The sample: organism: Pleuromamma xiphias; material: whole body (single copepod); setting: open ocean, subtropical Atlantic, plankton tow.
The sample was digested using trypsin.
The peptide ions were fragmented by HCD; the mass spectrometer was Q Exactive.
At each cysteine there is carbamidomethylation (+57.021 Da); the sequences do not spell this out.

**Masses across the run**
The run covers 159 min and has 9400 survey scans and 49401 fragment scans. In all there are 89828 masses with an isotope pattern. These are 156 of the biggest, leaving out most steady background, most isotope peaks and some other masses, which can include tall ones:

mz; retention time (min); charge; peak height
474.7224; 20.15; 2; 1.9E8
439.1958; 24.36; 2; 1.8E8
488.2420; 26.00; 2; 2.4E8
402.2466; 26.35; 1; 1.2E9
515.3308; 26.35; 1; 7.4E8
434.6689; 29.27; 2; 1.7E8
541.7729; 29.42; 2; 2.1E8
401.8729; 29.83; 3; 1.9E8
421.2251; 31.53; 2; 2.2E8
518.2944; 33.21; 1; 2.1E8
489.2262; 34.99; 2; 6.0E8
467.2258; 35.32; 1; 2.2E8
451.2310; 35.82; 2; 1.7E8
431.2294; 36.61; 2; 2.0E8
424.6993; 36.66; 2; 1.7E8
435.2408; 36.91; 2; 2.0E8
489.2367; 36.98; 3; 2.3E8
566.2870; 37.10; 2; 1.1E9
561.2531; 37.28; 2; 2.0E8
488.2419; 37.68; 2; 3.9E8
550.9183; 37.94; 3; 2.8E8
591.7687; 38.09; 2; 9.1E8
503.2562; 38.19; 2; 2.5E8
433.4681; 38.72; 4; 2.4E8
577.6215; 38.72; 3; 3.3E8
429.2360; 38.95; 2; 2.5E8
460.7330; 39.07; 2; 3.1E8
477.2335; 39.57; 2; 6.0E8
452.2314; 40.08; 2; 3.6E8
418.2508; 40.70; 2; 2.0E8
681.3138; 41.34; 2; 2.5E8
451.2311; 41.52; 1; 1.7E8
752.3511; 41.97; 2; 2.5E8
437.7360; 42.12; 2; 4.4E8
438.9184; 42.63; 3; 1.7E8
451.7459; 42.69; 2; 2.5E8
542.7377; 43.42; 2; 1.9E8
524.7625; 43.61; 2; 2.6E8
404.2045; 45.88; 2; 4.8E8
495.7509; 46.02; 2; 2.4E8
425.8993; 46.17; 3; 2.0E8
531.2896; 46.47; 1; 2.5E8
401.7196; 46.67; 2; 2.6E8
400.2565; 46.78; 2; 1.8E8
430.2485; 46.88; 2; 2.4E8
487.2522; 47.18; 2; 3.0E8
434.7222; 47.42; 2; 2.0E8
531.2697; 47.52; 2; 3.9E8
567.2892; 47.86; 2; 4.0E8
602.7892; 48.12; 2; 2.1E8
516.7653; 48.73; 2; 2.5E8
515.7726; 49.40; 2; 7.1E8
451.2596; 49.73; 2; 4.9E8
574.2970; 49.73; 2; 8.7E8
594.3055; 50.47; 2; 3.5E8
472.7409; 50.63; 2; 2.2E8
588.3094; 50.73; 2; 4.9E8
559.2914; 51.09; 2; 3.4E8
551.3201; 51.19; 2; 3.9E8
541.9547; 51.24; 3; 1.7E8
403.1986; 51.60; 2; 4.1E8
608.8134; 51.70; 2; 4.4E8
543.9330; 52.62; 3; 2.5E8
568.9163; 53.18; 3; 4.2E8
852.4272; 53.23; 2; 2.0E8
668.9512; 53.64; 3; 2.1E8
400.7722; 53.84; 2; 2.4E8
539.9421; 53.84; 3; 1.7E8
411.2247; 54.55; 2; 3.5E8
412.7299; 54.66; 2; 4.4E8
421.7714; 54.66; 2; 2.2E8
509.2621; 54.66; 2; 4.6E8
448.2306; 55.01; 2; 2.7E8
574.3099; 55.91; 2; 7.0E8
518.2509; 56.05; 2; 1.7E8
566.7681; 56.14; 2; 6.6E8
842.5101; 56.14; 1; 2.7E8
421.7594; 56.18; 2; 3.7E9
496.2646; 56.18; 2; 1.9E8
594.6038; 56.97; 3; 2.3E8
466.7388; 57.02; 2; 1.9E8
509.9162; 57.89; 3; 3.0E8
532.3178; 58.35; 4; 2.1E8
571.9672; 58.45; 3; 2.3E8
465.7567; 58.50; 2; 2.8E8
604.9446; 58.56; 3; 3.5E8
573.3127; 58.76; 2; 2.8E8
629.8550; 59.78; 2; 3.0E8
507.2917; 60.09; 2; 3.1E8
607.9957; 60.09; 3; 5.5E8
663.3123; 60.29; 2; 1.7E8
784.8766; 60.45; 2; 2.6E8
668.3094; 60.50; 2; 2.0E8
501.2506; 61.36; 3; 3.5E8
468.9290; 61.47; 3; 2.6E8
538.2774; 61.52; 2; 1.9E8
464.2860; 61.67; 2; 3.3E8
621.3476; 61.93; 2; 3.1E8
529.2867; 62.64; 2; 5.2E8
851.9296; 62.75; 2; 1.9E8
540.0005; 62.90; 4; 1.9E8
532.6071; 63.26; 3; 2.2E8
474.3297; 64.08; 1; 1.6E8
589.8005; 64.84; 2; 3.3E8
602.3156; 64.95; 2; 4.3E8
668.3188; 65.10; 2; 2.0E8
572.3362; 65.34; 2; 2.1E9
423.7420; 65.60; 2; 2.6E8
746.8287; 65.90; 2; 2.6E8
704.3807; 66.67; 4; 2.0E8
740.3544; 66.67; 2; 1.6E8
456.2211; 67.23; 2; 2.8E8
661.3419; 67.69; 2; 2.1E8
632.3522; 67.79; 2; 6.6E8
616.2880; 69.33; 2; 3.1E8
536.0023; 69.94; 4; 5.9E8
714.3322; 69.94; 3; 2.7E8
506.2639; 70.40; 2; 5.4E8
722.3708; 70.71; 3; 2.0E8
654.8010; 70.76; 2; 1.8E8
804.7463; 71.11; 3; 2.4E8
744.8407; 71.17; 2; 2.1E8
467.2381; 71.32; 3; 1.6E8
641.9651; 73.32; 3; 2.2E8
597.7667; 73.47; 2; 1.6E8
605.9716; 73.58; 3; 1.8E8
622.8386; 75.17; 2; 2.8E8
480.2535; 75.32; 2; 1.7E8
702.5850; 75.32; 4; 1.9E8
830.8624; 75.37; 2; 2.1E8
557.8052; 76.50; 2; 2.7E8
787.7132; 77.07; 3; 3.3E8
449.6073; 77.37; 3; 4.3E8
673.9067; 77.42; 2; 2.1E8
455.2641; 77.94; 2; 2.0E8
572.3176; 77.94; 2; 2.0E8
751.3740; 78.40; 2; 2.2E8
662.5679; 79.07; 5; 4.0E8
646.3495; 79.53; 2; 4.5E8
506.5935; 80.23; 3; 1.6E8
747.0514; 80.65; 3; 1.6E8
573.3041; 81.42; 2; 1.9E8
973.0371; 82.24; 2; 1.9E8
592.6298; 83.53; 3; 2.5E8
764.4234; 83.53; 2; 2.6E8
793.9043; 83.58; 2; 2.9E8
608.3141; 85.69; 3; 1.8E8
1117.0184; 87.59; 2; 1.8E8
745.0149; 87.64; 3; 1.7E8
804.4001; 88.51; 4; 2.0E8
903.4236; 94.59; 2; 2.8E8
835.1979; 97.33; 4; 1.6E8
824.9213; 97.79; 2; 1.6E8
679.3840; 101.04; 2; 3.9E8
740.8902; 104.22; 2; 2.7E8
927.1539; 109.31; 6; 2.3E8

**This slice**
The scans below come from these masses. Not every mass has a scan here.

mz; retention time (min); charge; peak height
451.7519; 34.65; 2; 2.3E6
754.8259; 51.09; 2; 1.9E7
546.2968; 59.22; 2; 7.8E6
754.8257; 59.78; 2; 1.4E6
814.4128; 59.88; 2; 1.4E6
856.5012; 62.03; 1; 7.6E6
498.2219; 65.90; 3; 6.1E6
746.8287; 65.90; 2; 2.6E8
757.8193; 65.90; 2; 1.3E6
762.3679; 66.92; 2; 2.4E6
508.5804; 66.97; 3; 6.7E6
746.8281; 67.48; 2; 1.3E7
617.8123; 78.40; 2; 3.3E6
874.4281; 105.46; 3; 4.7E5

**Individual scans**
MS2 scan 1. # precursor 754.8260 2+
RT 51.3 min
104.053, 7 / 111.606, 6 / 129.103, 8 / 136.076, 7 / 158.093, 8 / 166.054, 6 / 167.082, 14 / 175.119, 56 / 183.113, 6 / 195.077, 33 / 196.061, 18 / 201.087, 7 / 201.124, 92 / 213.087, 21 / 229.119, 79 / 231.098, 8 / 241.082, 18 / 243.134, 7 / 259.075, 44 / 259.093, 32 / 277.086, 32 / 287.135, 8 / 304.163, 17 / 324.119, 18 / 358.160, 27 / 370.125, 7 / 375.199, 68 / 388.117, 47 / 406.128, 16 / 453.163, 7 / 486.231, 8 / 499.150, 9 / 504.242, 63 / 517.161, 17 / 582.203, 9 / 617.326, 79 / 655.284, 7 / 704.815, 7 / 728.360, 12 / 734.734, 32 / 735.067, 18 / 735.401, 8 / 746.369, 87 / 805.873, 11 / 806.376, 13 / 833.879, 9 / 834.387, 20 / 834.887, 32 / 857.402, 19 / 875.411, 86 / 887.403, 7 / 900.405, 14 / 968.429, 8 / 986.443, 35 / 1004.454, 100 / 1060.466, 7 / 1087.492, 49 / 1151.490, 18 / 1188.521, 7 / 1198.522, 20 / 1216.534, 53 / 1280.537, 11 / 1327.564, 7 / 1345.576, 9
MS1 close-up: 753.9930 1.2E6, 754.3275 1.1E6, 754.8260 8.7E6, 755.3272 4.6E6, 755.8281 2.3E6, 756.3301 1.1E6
Ion assignments:
immonium M 104.053
y1-NH3 158.093
y1 175.119
int. EA 201.087
a2 201.124
b2 229.119
int. EE-CO 231.098
int. EE-H2O 241.082
int. EL 243.134
int. EM(+15.99)-H2O 259.075
int. EE 259.093
int. EM(+15.99) 277.086
y2-NH3 287.135
y2 304.163
b3 358.160
y3 375.199
int. EEM(+15.99)-H2O 388.117
int. EEM(+15.99) 406.128
y4-H2O 486.231
y4 504.242
y5 617.326
y6-H2O 728.360
y6 746.369
y7-H2O 857.402
y7 875.411
y8-H2O 986.443
y8 1004.454
y9-CH4SO 1087.492
y9 1151.490
y10-CH4SO 1216.534
y10 1280.537
y11-CH4SO 1345.576
Possible sequences:
* VEEM(+15.99)EEELEAER | secure

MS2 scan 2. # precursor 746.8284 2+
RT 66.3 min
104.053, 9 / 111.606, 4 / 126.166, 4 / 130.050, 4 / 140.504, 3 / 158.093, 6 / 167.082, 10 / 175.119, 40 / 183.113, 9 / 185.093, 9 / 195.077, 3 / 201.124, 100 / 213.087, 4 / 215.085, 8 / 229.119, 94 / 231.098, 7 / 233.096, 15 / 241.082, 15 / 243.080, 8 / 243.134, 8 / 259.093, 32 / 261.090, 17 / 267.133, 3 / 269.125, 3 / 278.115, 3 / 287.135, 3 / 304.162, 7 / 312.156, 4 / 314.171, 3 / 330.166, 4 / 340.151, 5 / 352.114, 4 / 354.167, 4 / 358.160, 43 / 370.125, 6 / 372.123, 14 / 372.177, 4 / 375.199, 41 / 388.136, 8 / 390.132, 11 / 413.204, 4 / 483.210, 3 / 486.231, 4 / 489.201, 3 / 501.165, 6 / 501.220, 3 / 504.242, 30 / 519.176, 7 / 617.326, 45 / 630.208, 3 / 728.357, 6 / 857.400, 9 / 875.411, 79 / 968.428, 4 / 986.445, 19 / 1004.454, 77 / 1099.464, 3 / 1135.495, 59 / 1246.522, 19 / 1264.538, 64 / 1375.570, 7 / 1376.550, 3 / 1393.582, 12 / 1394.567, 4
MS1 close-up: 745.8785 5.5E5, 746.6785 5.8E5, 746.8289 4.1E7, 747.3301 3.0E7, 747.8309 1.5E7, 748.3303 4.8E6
Compared with scan 1, this peptide measures about 16.00 Da lighter. The peaks in common include that scan's b3, y1, y2, y3, y4, y5, y7 and y8. Shifted by that mass: that scan's y9 to 1135.495, y10 to 1264.538.
Ion assignments:
immonium M 104.053
y1-NH3 158.093
y1 175.119
a2 201.124
b2 229.119
int. EE-CO 231.098
int. EM-CO 233.096
int. EE-H2O 241.082
int. EM-H2O 243.080
int. EL 243.134
int. EE 259.093
int. EM 261.090
y2-NH3 287.135
y2 304.162
int. LEA 314.171
a3 330.166
b3-H2O 340.151
int. EEL-H2O 354.167
b3 358.160
int. EEE-H2O 370.125
int. EEM-H2O 372.123
int. EEL 372.177
y3 375.199
int. EEE 388.136
int. EEM 390.132
y4-H2O 486.231
b4 489.201
int. EEEL 501.220
y4 504.242
int. EEME 519.176
y5 617.326
y6-H2O 728.357
y7-H2O 857.400
y7 875.411
y8-H2O 986.445
y8 1004.454
y9 1135.495
y10-H2O 1246.522
y10 1264.538
y11-H2O 1375.570
y11-NH3 1376.550
y11 1393.582
Possible sequences:
* VEEMEEELEAER | secure

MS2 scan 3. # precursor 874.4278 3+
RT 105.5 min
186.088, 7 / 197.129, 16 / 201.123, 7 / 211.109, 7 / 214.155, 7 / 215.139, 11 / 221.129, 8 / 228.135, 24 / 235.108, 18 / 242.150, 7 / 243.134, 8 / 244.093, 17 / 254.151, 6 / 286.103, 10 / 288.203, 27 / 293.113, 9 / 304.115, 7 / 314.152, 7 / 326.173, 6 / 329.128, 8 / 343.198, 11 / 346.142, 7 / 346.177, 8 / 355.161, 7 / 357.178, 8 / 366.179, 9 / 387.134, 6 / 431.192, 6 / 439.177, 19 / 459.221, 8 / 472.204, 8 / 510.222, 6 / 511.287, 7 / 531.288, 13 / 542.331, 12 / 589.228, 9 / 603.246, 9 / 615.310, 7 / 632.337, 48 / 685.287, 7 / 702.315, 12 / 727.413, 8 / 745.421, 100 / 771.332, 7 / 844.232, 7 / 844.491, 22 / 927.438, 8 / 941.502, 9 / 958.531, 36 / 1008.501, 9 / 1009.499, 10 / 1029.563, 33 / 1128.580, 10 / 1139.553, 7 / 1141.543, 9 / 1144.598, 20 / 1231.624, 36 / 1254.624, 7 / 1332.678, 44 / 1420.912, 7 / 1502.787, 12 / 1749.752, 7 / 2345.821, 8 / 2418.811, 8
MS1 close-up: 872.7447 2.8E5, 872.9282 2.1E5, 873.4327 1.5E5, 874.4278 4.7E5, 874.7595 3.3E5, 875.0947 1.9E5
Ion assignments: none
Possible sequences: unidentified

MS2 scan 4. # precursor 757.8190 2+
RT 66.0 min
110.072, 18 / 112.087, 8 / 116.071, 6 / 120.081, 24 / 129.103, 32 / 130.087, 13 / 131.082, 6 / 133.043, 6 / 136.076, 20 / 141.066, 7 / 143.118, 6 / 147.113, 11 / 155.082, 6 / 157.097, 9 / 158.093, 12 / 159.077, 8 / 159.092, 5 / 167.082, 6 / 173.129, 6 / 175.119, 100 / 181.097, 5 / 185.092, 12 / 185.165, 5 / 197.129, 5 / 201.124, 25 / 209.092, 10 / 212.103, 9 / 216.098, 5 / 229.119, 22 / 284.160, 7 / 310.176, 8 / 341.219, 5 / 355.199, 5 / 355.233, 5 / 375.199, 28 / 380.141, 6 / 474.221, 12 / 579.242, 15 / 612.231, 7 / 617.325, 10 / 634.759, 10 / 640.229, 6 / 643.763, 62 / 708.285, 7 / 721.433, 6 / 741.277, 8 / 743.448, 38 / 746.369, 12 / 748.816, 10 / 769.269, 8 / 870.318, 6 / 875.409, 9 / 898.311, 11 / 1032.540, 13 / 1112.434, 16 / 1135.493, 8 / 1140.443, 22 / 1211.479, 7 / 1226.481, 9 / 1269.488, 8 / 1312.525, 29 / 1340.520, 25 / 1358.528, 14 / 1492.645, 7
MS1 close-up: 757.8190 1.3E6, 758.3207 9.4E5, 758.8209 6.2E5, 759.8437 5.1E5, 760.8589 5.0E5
Compared with scan 2, the neutral mass is about 21.98 Da heavier. Shared peaks include scan 2's b2, y1, y3, y5, y7 and y9. Shifted by that mass: scan 2's b3 to 380.141.
Ion assignments:
immonium R-NH3 112.087
y1-NH3 158.093
y1 175.119
a2 201.124
b2 229.119
y3 375.199
b3 380.141
a5 612.231
y5 617.325
y10-H2O^2 634.759
b5 640.229
y10^2 643.763
y11^2 708.285
a6 741.277
y6 746.369
parent-H2O^2 748.816
b6 769.269
a7 870.318
y7 875.409
b7 898.311
y9 1135.493
b9 1140.443
b10 1211.479
y10-NH3 1269.488
a11 1312.525
b11 1340.520
Possible sequences:
* VEEMEEELEAER and a sodium ion in place of a proton (+21.982 Da), position not fixed by the fragments | probable

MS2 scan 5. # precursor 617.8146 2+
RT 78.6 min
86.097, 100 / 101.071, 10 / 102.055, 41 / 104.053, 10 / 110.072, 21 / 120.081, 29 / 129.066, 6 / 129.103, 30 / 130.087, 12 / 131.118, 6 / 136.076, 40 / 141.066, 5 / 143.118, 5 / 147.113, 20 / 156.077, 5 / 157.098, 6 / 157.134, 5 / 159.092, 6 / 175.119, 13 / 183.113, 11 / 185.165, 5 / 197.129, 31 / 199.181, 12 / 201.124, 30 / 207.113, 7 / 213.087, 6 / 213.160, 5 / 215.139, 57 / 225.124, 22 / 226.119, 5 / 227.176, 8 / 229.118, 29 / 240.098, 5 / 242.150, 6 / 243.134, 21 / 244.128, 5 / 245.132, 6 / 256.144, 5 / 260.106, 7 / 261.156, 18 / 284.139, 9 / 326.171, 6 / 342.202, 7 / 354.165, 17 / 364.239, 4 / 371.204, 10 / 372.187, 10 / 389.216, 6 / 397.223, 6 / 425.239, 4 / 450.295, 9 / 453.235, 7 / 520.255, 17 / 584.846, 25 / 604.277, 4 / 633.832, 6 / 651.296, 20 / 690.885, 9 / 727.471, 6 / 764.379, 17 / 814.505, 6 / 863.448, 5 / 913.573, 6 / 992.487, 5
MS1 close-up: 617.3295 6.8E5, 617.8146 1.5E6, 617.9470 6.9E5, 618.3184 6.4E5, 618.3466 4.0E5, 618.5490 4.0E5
Ion assignments:
immonium L/I 86.097
immonium Q 101.071
a1 102.055
immonium M 104.053
y1-H2O 129.103
y1-NH3 130.087
y1 147.113
int. VL-CO 185.165
int. EV-CO 201.124
int. VL 213.160
a2 215.139
b2-H2O 225.124
int. EV 229.118
b2 243.134
y2-NH3 244.128
int. LM 245.132
int. MQ 260.106
y2 261.156
int. LEV 342.202
b3-H2O 354.165
y3-H2O 371.204
y3-NH3 372.187
y3 389.216
b4-H2O 453.235
y4 520.255
y5 651.296
y6 764.379
y7 863.448
y8 992.487
Possible sequences:
* ELEVLMMQNK | secure

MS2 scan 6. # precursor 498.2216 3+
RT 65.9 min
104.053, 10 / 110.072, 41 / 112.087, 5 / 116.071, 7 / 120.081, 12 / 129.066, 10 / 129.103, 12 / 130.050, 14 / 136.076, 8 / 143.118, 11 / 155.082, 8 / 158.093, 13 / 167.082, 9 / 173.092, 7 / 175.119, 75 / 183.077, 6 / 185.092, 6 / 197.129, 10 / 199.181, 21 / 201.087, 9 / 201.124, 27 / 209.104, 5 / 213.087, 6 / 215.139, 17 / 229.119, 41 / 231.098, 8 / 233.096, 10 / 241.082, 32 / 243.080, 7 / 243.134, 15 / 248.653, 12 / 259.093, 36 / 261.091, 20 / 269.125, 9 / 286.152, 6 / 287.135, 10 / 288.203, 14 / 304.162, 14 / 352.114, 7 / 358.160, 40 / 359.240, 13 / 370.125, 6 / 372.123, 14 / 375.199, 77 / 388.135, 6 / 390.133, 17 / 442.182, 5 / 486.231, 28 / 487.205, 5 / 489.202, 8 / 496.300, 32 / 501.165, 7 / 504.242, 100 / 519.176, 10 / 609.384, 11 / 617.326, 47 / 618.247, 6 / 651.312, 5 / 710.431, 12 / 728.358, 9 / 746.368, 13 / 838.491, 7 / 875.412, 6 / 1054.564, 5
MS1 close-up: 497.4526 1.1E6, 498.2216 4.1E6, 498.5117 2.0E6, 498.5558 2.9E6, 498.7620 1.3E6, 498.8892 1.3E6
The same neutral mass as scan 2, at another charge and at about the same time. Recurring here: that scan's b3, b4, y1, y2, y3, y4, y5 and y7.
Ion assignments:
immonium M 104.053
immonium R-NH3 112.087
y1-NH3 158.093
int. EA-CO 173.092
y1 175.119
int. EA-H2O 183.077
int. EA 201.087
a2 201.124
int. EL-CO 215.139
b2 229.119
int. EE-CO 231.098
int. EM-CO 233.096
int. EE-H2O 241.082
int. EM-H2O 243.080
int. EL 243.134
int. EE 259.093
int. EM 261.091
y2-H2O 286.152
y2-NH3 287.135
y2 304.162
b3 358.160
int. EEE-H2O 370.125
int. EEM-H2O 372.123
y3 375.199
int. EEE 388.135
int. EEM 390.133
y4-H2O 486.231
b4 489.202
y4 504.242
int. EEME 519.176
y5 617.326
b5 618.247
y6-H2O 728.358
y6 746.368
y7 875.412
Possible sequences:
* VEEMEEELEAER | secure

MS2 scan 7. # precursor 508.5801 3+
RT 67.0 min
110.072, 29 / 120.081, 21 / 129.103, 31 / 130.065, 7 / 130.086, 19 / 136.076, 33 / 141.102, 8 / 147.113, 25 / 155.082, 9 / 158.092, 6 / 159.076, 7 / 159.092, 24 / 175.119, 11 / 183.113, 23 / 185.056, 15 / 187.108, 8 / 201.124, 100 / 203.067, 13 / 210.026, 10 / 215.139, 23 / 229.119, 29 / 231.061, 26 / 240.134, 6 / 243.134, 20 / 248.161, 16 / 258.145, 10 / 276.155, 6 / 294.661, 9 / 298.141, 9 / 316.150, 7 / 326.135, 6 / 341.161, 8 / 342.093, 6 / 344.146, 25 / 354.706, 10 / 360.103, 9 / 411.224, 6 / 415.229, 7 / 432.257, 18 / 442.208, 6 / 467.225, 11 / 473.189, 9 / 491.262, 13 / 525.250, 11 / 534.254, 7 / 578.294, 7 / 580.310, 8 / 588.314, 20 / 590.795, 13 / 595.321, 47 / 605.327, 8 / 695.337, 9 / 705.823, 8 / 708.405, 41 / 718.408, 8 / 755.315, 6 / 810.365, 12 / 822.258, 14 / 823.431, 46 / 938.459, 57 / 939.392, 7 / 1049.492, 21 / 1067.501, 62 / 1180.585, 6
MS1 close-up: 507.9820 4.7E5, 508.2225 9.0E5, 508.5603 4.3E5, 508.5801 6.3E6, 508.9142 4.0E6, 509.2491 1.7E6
Ion assignments:
y1-H2O 129.103
y1-NH3 130.086
immonium Y 136.076
y1 147.113
a2 201.124
int. DD-CO 203.067
int. IE-CO 215.139
b2 229.119
int. DD 231.061
int. IE 243.134
y2-H2O 258.145
y2 276.155
a3 316.150
b3-H2O 326.135
int. EDD-H2O 342.093
b3 344.146
y5^2 354.706
int. EDD 360.103
y3-NH3 415.229
y3 432.257
int. DDIE 473.189
y8-H2O^2 525.250
y8^2 534.254
y4-NH3 578.294
y9^2 590.795
y4 595.321
y11^2 705.823
y5 708.405
y6 823.431
y7 938.459
y8-H2O 1049.492
y8 1067.501
y9 1180.585
Possible sequences:
* IDDIEDDIYREK | secure

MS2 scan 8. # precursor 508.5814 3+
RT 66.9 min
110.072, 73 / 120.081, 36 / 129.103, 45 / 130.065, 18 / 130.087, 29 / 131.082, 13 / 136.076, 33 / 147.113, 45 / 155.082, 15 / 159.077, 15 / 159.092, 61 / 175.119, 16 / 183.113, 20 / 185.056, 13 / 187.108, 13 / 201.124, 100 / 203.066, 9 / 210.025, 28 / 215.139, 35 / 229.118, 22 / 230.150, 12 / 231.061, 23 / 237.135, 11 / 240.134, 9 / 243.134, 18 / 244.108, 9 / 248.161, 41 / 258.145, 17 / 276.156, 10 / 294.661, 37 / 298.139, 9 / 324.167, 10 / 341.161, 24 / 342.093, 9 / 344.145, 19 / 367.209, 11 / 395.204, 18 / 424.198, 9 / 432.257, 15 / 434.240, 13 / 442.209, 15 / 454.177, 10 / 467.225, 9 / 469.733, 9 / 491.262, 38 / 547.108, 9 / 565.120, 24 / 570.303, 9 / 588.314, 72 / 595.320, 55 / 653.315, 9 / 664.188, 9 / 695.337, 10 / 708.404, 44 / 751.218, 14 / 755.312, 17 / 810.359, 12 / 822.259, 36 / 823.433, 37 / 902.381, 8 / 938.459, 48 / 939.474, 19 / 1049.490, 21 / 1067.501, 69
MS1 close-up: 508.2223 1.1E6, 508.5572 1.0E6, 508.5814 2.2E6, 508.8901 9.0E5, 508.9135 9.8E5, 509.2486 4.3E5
Same precursor as scan 7 and at about the same time. Shared peaks include scan 7's y1, y2, y3, y4, y5, y6, y7 and y8.
Ion assignments:
y1-H2O 129.103
y1-NH3 130.087
immonium Y 136.076
y1 147.113
a2 201.124
b2 229.118
y2-H2O 258.145
y2 276.156
b3 344.145
y3 432.257
y7^2 469.733
y4 595.320
y5 708.404
y6 823.433
y7 938.459
y8-H2O 1049.490
y8 1067.501
Possible sequences:
* IDDIEDDIYREK | secure

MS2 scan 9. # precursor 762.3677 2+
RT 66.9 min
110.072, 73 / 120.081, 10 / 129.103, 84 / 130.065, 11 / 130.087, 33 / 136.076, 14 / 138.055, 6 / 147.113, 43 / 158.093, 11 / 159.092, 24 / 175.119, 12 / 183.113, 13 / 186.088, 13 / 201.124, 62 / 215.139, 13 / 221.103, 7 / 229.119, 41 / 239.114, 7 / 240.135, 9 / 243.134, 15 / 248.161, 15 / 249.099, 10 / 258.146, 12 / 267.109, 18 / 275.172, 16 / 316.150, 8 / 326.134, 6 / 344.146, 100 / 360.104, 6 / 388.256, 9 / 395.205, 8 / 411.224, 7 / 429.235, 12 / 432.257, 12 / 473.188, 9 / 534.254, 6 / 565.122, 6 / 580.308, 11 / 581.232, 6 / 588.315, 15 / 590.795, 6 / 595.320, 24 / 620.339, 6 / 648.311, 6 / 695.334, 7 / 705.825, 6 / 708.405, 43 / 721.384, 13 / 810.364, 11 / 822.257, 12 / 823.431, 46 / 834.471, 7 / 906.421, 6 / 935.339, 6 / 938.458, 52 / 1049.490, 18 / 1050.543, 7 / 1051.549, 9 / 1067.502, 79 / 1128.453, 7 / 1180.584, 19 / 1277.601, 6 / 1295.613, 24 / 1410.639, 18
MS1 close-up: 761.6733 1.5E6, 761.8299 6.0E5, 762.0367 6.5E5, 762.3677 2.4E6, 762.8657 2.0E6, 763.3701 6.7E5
The same neutral mass as scan 8, in a different charge state and at about the same time. Recurring here: that scan's b3, y1, y3, y4, y5, y6, y7 and y8.
Ion assignments:
y1-H2O 129.103
y1-NH3 130.087
immonium Y 136.076
y1 147.113
a2 201.124
int. IE-CO 215.139
b2 229.119
int. IE 243.134
y2-H2O 258.146
a3 316.150
b3-H2O 326.134
b3 344.146
int. EDD 360.104
y3 432.257
int. DDIE 473.188
y8^2 534.254
y9^2 590.795
y4 595.320
y10^2 648.311
y11^2 705.825
y5 708.405
y6 823.431
y7 938.458
y8-H2O 1049.490
y8 1067.502
y9 1180.584
y10-H2O 1277.601
y10 1295.613
y11 1410.639
Possible sequences:
* IDDIEDDIYREK | secure

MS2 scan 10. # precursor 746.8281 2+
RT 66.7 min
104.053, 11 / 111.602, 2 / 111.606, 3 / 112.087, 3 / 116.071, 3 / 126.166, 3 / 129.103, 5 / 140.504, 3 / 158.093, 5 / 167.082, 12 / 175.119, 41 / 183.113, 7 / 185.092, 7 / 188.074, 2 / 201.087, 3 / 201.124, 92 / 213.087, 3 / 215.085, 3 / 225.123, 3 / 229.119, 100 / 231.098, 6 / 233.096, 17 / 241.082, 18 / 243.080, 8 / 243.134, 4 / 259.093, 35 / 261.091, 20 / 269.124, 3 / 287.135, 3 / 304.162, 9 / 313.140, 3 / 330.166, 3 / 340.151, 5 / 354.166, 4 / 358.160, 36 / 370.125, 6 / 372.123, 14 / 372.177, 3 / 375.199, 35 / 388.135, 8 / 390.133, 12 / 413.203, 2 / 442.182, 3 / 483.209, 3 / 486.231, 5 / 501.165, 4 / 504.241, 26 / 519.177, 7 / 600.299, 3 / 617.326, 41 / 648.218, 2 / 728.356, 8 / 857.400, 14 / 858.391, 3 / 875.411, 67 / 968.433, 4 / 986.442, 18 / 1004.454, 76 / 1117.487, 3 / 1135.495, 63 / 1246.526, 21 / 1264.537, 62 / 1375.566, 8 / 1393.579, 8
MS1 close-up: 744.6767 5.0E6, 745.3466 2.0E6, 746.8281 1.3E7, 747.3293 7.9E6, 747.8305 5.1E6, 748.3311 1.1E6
The same precursor as scan 2 and at about the same time. Shared peaks include that scan's y3, y4, y5, y7, y8, y9, y10 and y11.
Ion assignments:
immonium M 104.053
immonium R-NH3 112.087
y1-NH3 158.093
y1 175.119
int. EA 201.087
a2 201.124
int. EL-H2O 225.123
b2 229.119
int. EE-CO 231.098
int. EM-CO 233.096
int. EE-H2O 241.082
int. EM-H2O 243.080
int. EL 243.134
int. EE 259.093
int. EM 261.091
y2-NH3 287.135
y2 304.162
a3 330.166
b3-H2O 340.151
int. EEL-H2O 354.166
b3 358.160
int. EEE-H2O 370.125
int. EEM-H2O 372.123
int. EEL 372.177
y3 375.199
int. EEE 388.135
int. EEM 390.133
y4-H2O 486.231
y4 504.241
int. EEME 519.177
y5-NH3 600.299
y5 617.326
y6-H2O 728.356
y7-H2O 857.400
y7-NH3 858.391
y7 875.411
y8-H2O 986.442
y8 1004.454
y9-H2O 1117.487
y9 1135.495
y10-H2O 1246.526
y10 1264.537
y11-H2O 1375.566
y11 1393.579
Possible sequences:
* VEEMEEELEAER | secure

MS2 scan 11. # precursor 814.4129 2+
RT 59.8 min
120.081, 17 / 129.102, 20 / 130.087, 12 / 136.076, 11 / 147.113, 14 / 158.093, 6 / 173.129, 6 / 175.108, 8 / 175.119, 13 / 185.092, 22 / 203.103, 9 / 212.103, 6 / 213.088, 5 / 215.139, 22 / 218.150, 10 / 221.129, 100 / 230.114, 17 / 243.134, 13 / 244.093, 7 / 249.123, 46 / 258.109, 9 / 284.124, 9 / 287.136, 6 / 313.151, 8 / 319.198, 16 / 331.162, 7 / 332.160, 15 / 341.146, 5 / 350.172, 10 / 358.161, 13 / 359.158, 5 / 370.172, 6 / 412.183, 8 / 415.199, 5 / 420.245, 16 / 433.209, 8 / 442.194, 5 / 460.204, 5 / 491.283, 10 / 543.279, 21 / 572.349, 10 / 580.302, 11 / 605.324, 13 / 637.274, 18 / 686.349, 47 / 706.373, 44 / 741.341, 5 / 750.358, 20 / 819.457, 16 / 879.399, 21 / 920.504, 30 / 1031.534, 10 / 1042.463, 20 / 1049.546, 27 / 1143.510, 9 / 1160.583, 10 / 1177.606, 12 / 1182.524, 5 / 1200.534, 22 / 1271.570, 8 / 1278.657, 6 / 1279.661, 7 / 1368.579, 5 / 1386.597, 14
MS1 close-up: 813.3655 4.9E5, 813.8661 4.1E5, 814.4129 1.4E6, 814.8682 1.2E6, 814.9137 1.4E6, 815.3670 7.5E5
Ion assignments:
immonium F 120.081
y1-H2O 129.102
y1-NH3 130.087
y1 147.113
int. TT-CO 175.108
int. TT-H2O 185.092
int. TT 203.103
int. TQ-H2O 212.103
int. TI 215.139
y2 218.150
a2 221.129
int. TQ 230.114
b2 249.123
int. QE 258.109
int. TNA 287.136
int. TTQ-H2O 313.151
y3 319.198
int. TTQ 331.162
b3-H2O 332.160
int. TQE-H2O 341.146
b3 350.172
int. TQE 359.158
y4 420.245
b4-H2O 433.209
int. TTQE 460.204
y5 491.283
y11-H2O^2 580.302
y6 605.324
y7 706.373
y8 819.457
y9 920.504
y10-H2O 1031.534
y10 1049.546
y11-NH3 1160.583
y11 1177.606
y12 1278.657
y12 13C 1279.661
Possible sequences:
* TFTTQETITNATTAK | secure

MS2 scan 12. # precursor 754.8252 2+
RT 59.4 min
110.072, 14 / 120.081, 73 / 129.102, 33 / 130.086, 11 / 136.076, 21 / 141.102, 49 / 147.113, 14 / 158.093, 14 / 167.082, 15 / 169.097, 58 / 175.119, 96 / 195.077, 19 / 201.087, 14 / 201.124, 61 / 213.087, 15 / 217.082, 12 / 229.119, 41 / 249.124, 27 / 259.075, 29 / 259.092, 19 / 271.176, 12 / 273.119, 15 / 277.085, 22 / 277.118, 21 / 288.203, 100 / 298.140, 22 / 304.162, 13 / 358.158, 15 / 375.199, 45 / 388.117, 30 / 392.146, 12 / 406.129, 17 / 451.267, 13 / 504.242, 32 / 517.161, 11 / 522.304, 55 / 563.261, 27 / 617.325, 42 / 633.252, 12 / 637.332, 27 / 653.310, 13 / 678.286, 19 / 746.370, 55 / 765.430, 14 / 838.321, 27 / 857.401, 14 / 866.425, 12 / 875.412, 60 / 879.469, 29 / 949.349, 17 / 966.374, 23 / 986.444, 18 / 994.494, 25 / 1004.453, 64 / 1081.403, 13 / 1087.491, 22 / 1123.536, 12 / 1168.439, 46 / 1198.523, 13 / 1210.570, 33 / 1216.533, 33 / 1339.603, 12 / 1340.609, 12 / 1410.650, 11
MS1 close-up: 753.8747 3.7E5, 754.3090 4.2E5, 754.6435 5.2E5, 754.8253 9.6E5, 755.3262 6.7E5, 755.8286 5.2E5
The same precursor as scan 1, but 8 min later. Recurring here: scan 1's y1, y2, y3, y4, y5, y6, y7 and y8.
Ion assignments:
y1-NH3 158.093
y1 175.119
a2 201.124
b2 229.119
y2 304.162
b3 358.158
y3 375.199
int. EEM(+15.99)-H2O 388.117
int. EEM(+15.99) 406.129
y4 504.242
y5 617.325
y6 746.370
y7-H2O 857.401
y7 875.412
y8-H2O 986.444
y8 1004.453
y9-CH4SO 1087.491
y10-CH4SO 1216.533
Possible sequences:
* VEEM(+15.99)EEELEAER | secure

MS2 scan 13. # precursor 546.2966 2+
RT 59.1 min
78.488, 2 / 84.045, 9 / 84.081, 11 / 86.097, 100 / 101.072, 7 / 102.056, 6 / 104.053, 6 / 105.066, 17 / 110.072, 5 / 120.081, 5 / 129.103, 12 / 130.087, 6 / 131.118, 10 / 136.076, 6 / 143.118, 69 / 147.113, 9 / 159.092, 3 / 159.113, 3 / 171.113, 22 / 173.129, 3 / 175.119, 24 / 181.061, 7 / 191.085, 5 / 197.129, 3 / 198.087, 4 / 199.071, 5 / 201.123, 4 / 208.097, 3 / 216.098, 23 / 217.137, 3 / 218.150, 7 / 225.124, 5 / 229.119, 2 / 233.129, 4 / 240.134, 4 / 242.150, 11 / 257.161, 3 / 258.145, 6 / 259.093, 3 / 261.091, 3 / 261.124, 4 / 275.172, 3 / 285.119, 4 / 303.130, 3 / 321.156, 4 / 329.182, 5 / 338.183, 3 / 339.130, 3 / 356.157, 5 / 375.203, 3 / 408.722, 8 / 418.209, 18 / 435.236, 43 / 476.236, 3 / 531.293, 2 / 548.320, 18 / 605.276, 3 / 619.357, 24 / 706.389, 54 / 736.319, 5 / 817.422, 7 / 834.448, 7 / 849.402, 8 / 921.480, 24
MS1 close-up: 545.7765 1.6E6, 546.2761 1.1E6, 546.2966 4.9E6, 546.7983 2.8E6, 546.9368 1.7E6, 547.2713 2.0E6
Ion assignments:
immonium Q-NH3 84.045
immonium L/I 86.097
immonium Q 101.072
immonium Y 136.076
a2 143.118
b2 171.113
int. IS-CO 173.129
y1 175.119
int. SQ-H2O 198.087
int. IS 201.123
int. SQ 216.098
int. PY-CO 233.129
b3-H2O 240.134
b3 258.145
int. PY 261.124
int. SQS-H2O 285.119
int. SQS 303.130
y2-NH3 321.156
int. ISQ 329.182
y2 338.183
y7-H2O^2 408.722
y3-NH3 418.209
y3 435.236
y4-NH3 531.293
y4 548.320
y5 619.357
y6 706.389
y7-NH3 817.422
y7 834.448
y8 921.480
Possible sequences:
* GISQSALPYR | uncertain
* GLSQSALPYR | uncertain

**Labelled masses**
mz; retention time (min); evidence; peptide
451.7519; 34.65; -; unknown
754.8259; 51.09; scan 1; VEEM(+15.99)EEELEAER
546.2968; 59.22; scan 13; GISQSALPYR (I or L uncertain)
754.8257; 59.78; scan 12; VEEM(+15.99)EEELEAER
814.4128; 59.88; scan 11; TFTTQETITNATTAK
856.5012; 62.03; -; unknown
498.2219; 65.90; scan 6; VEEMEEELEAER
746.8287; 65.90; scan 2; VEEMEEELEAER
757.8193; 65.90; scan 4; VEEMEEELEAER with a sodium ion in place of a proton (+21.982 Da); the site is not settled
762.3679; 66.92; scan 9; IDDIEDDIYREK
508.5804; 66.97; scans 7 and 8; IDDIEDDIYREK
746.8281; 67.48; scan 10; VEEMEEELEAER
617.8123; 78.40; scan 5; ELEVLMMQNK
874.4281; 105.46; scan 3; unknown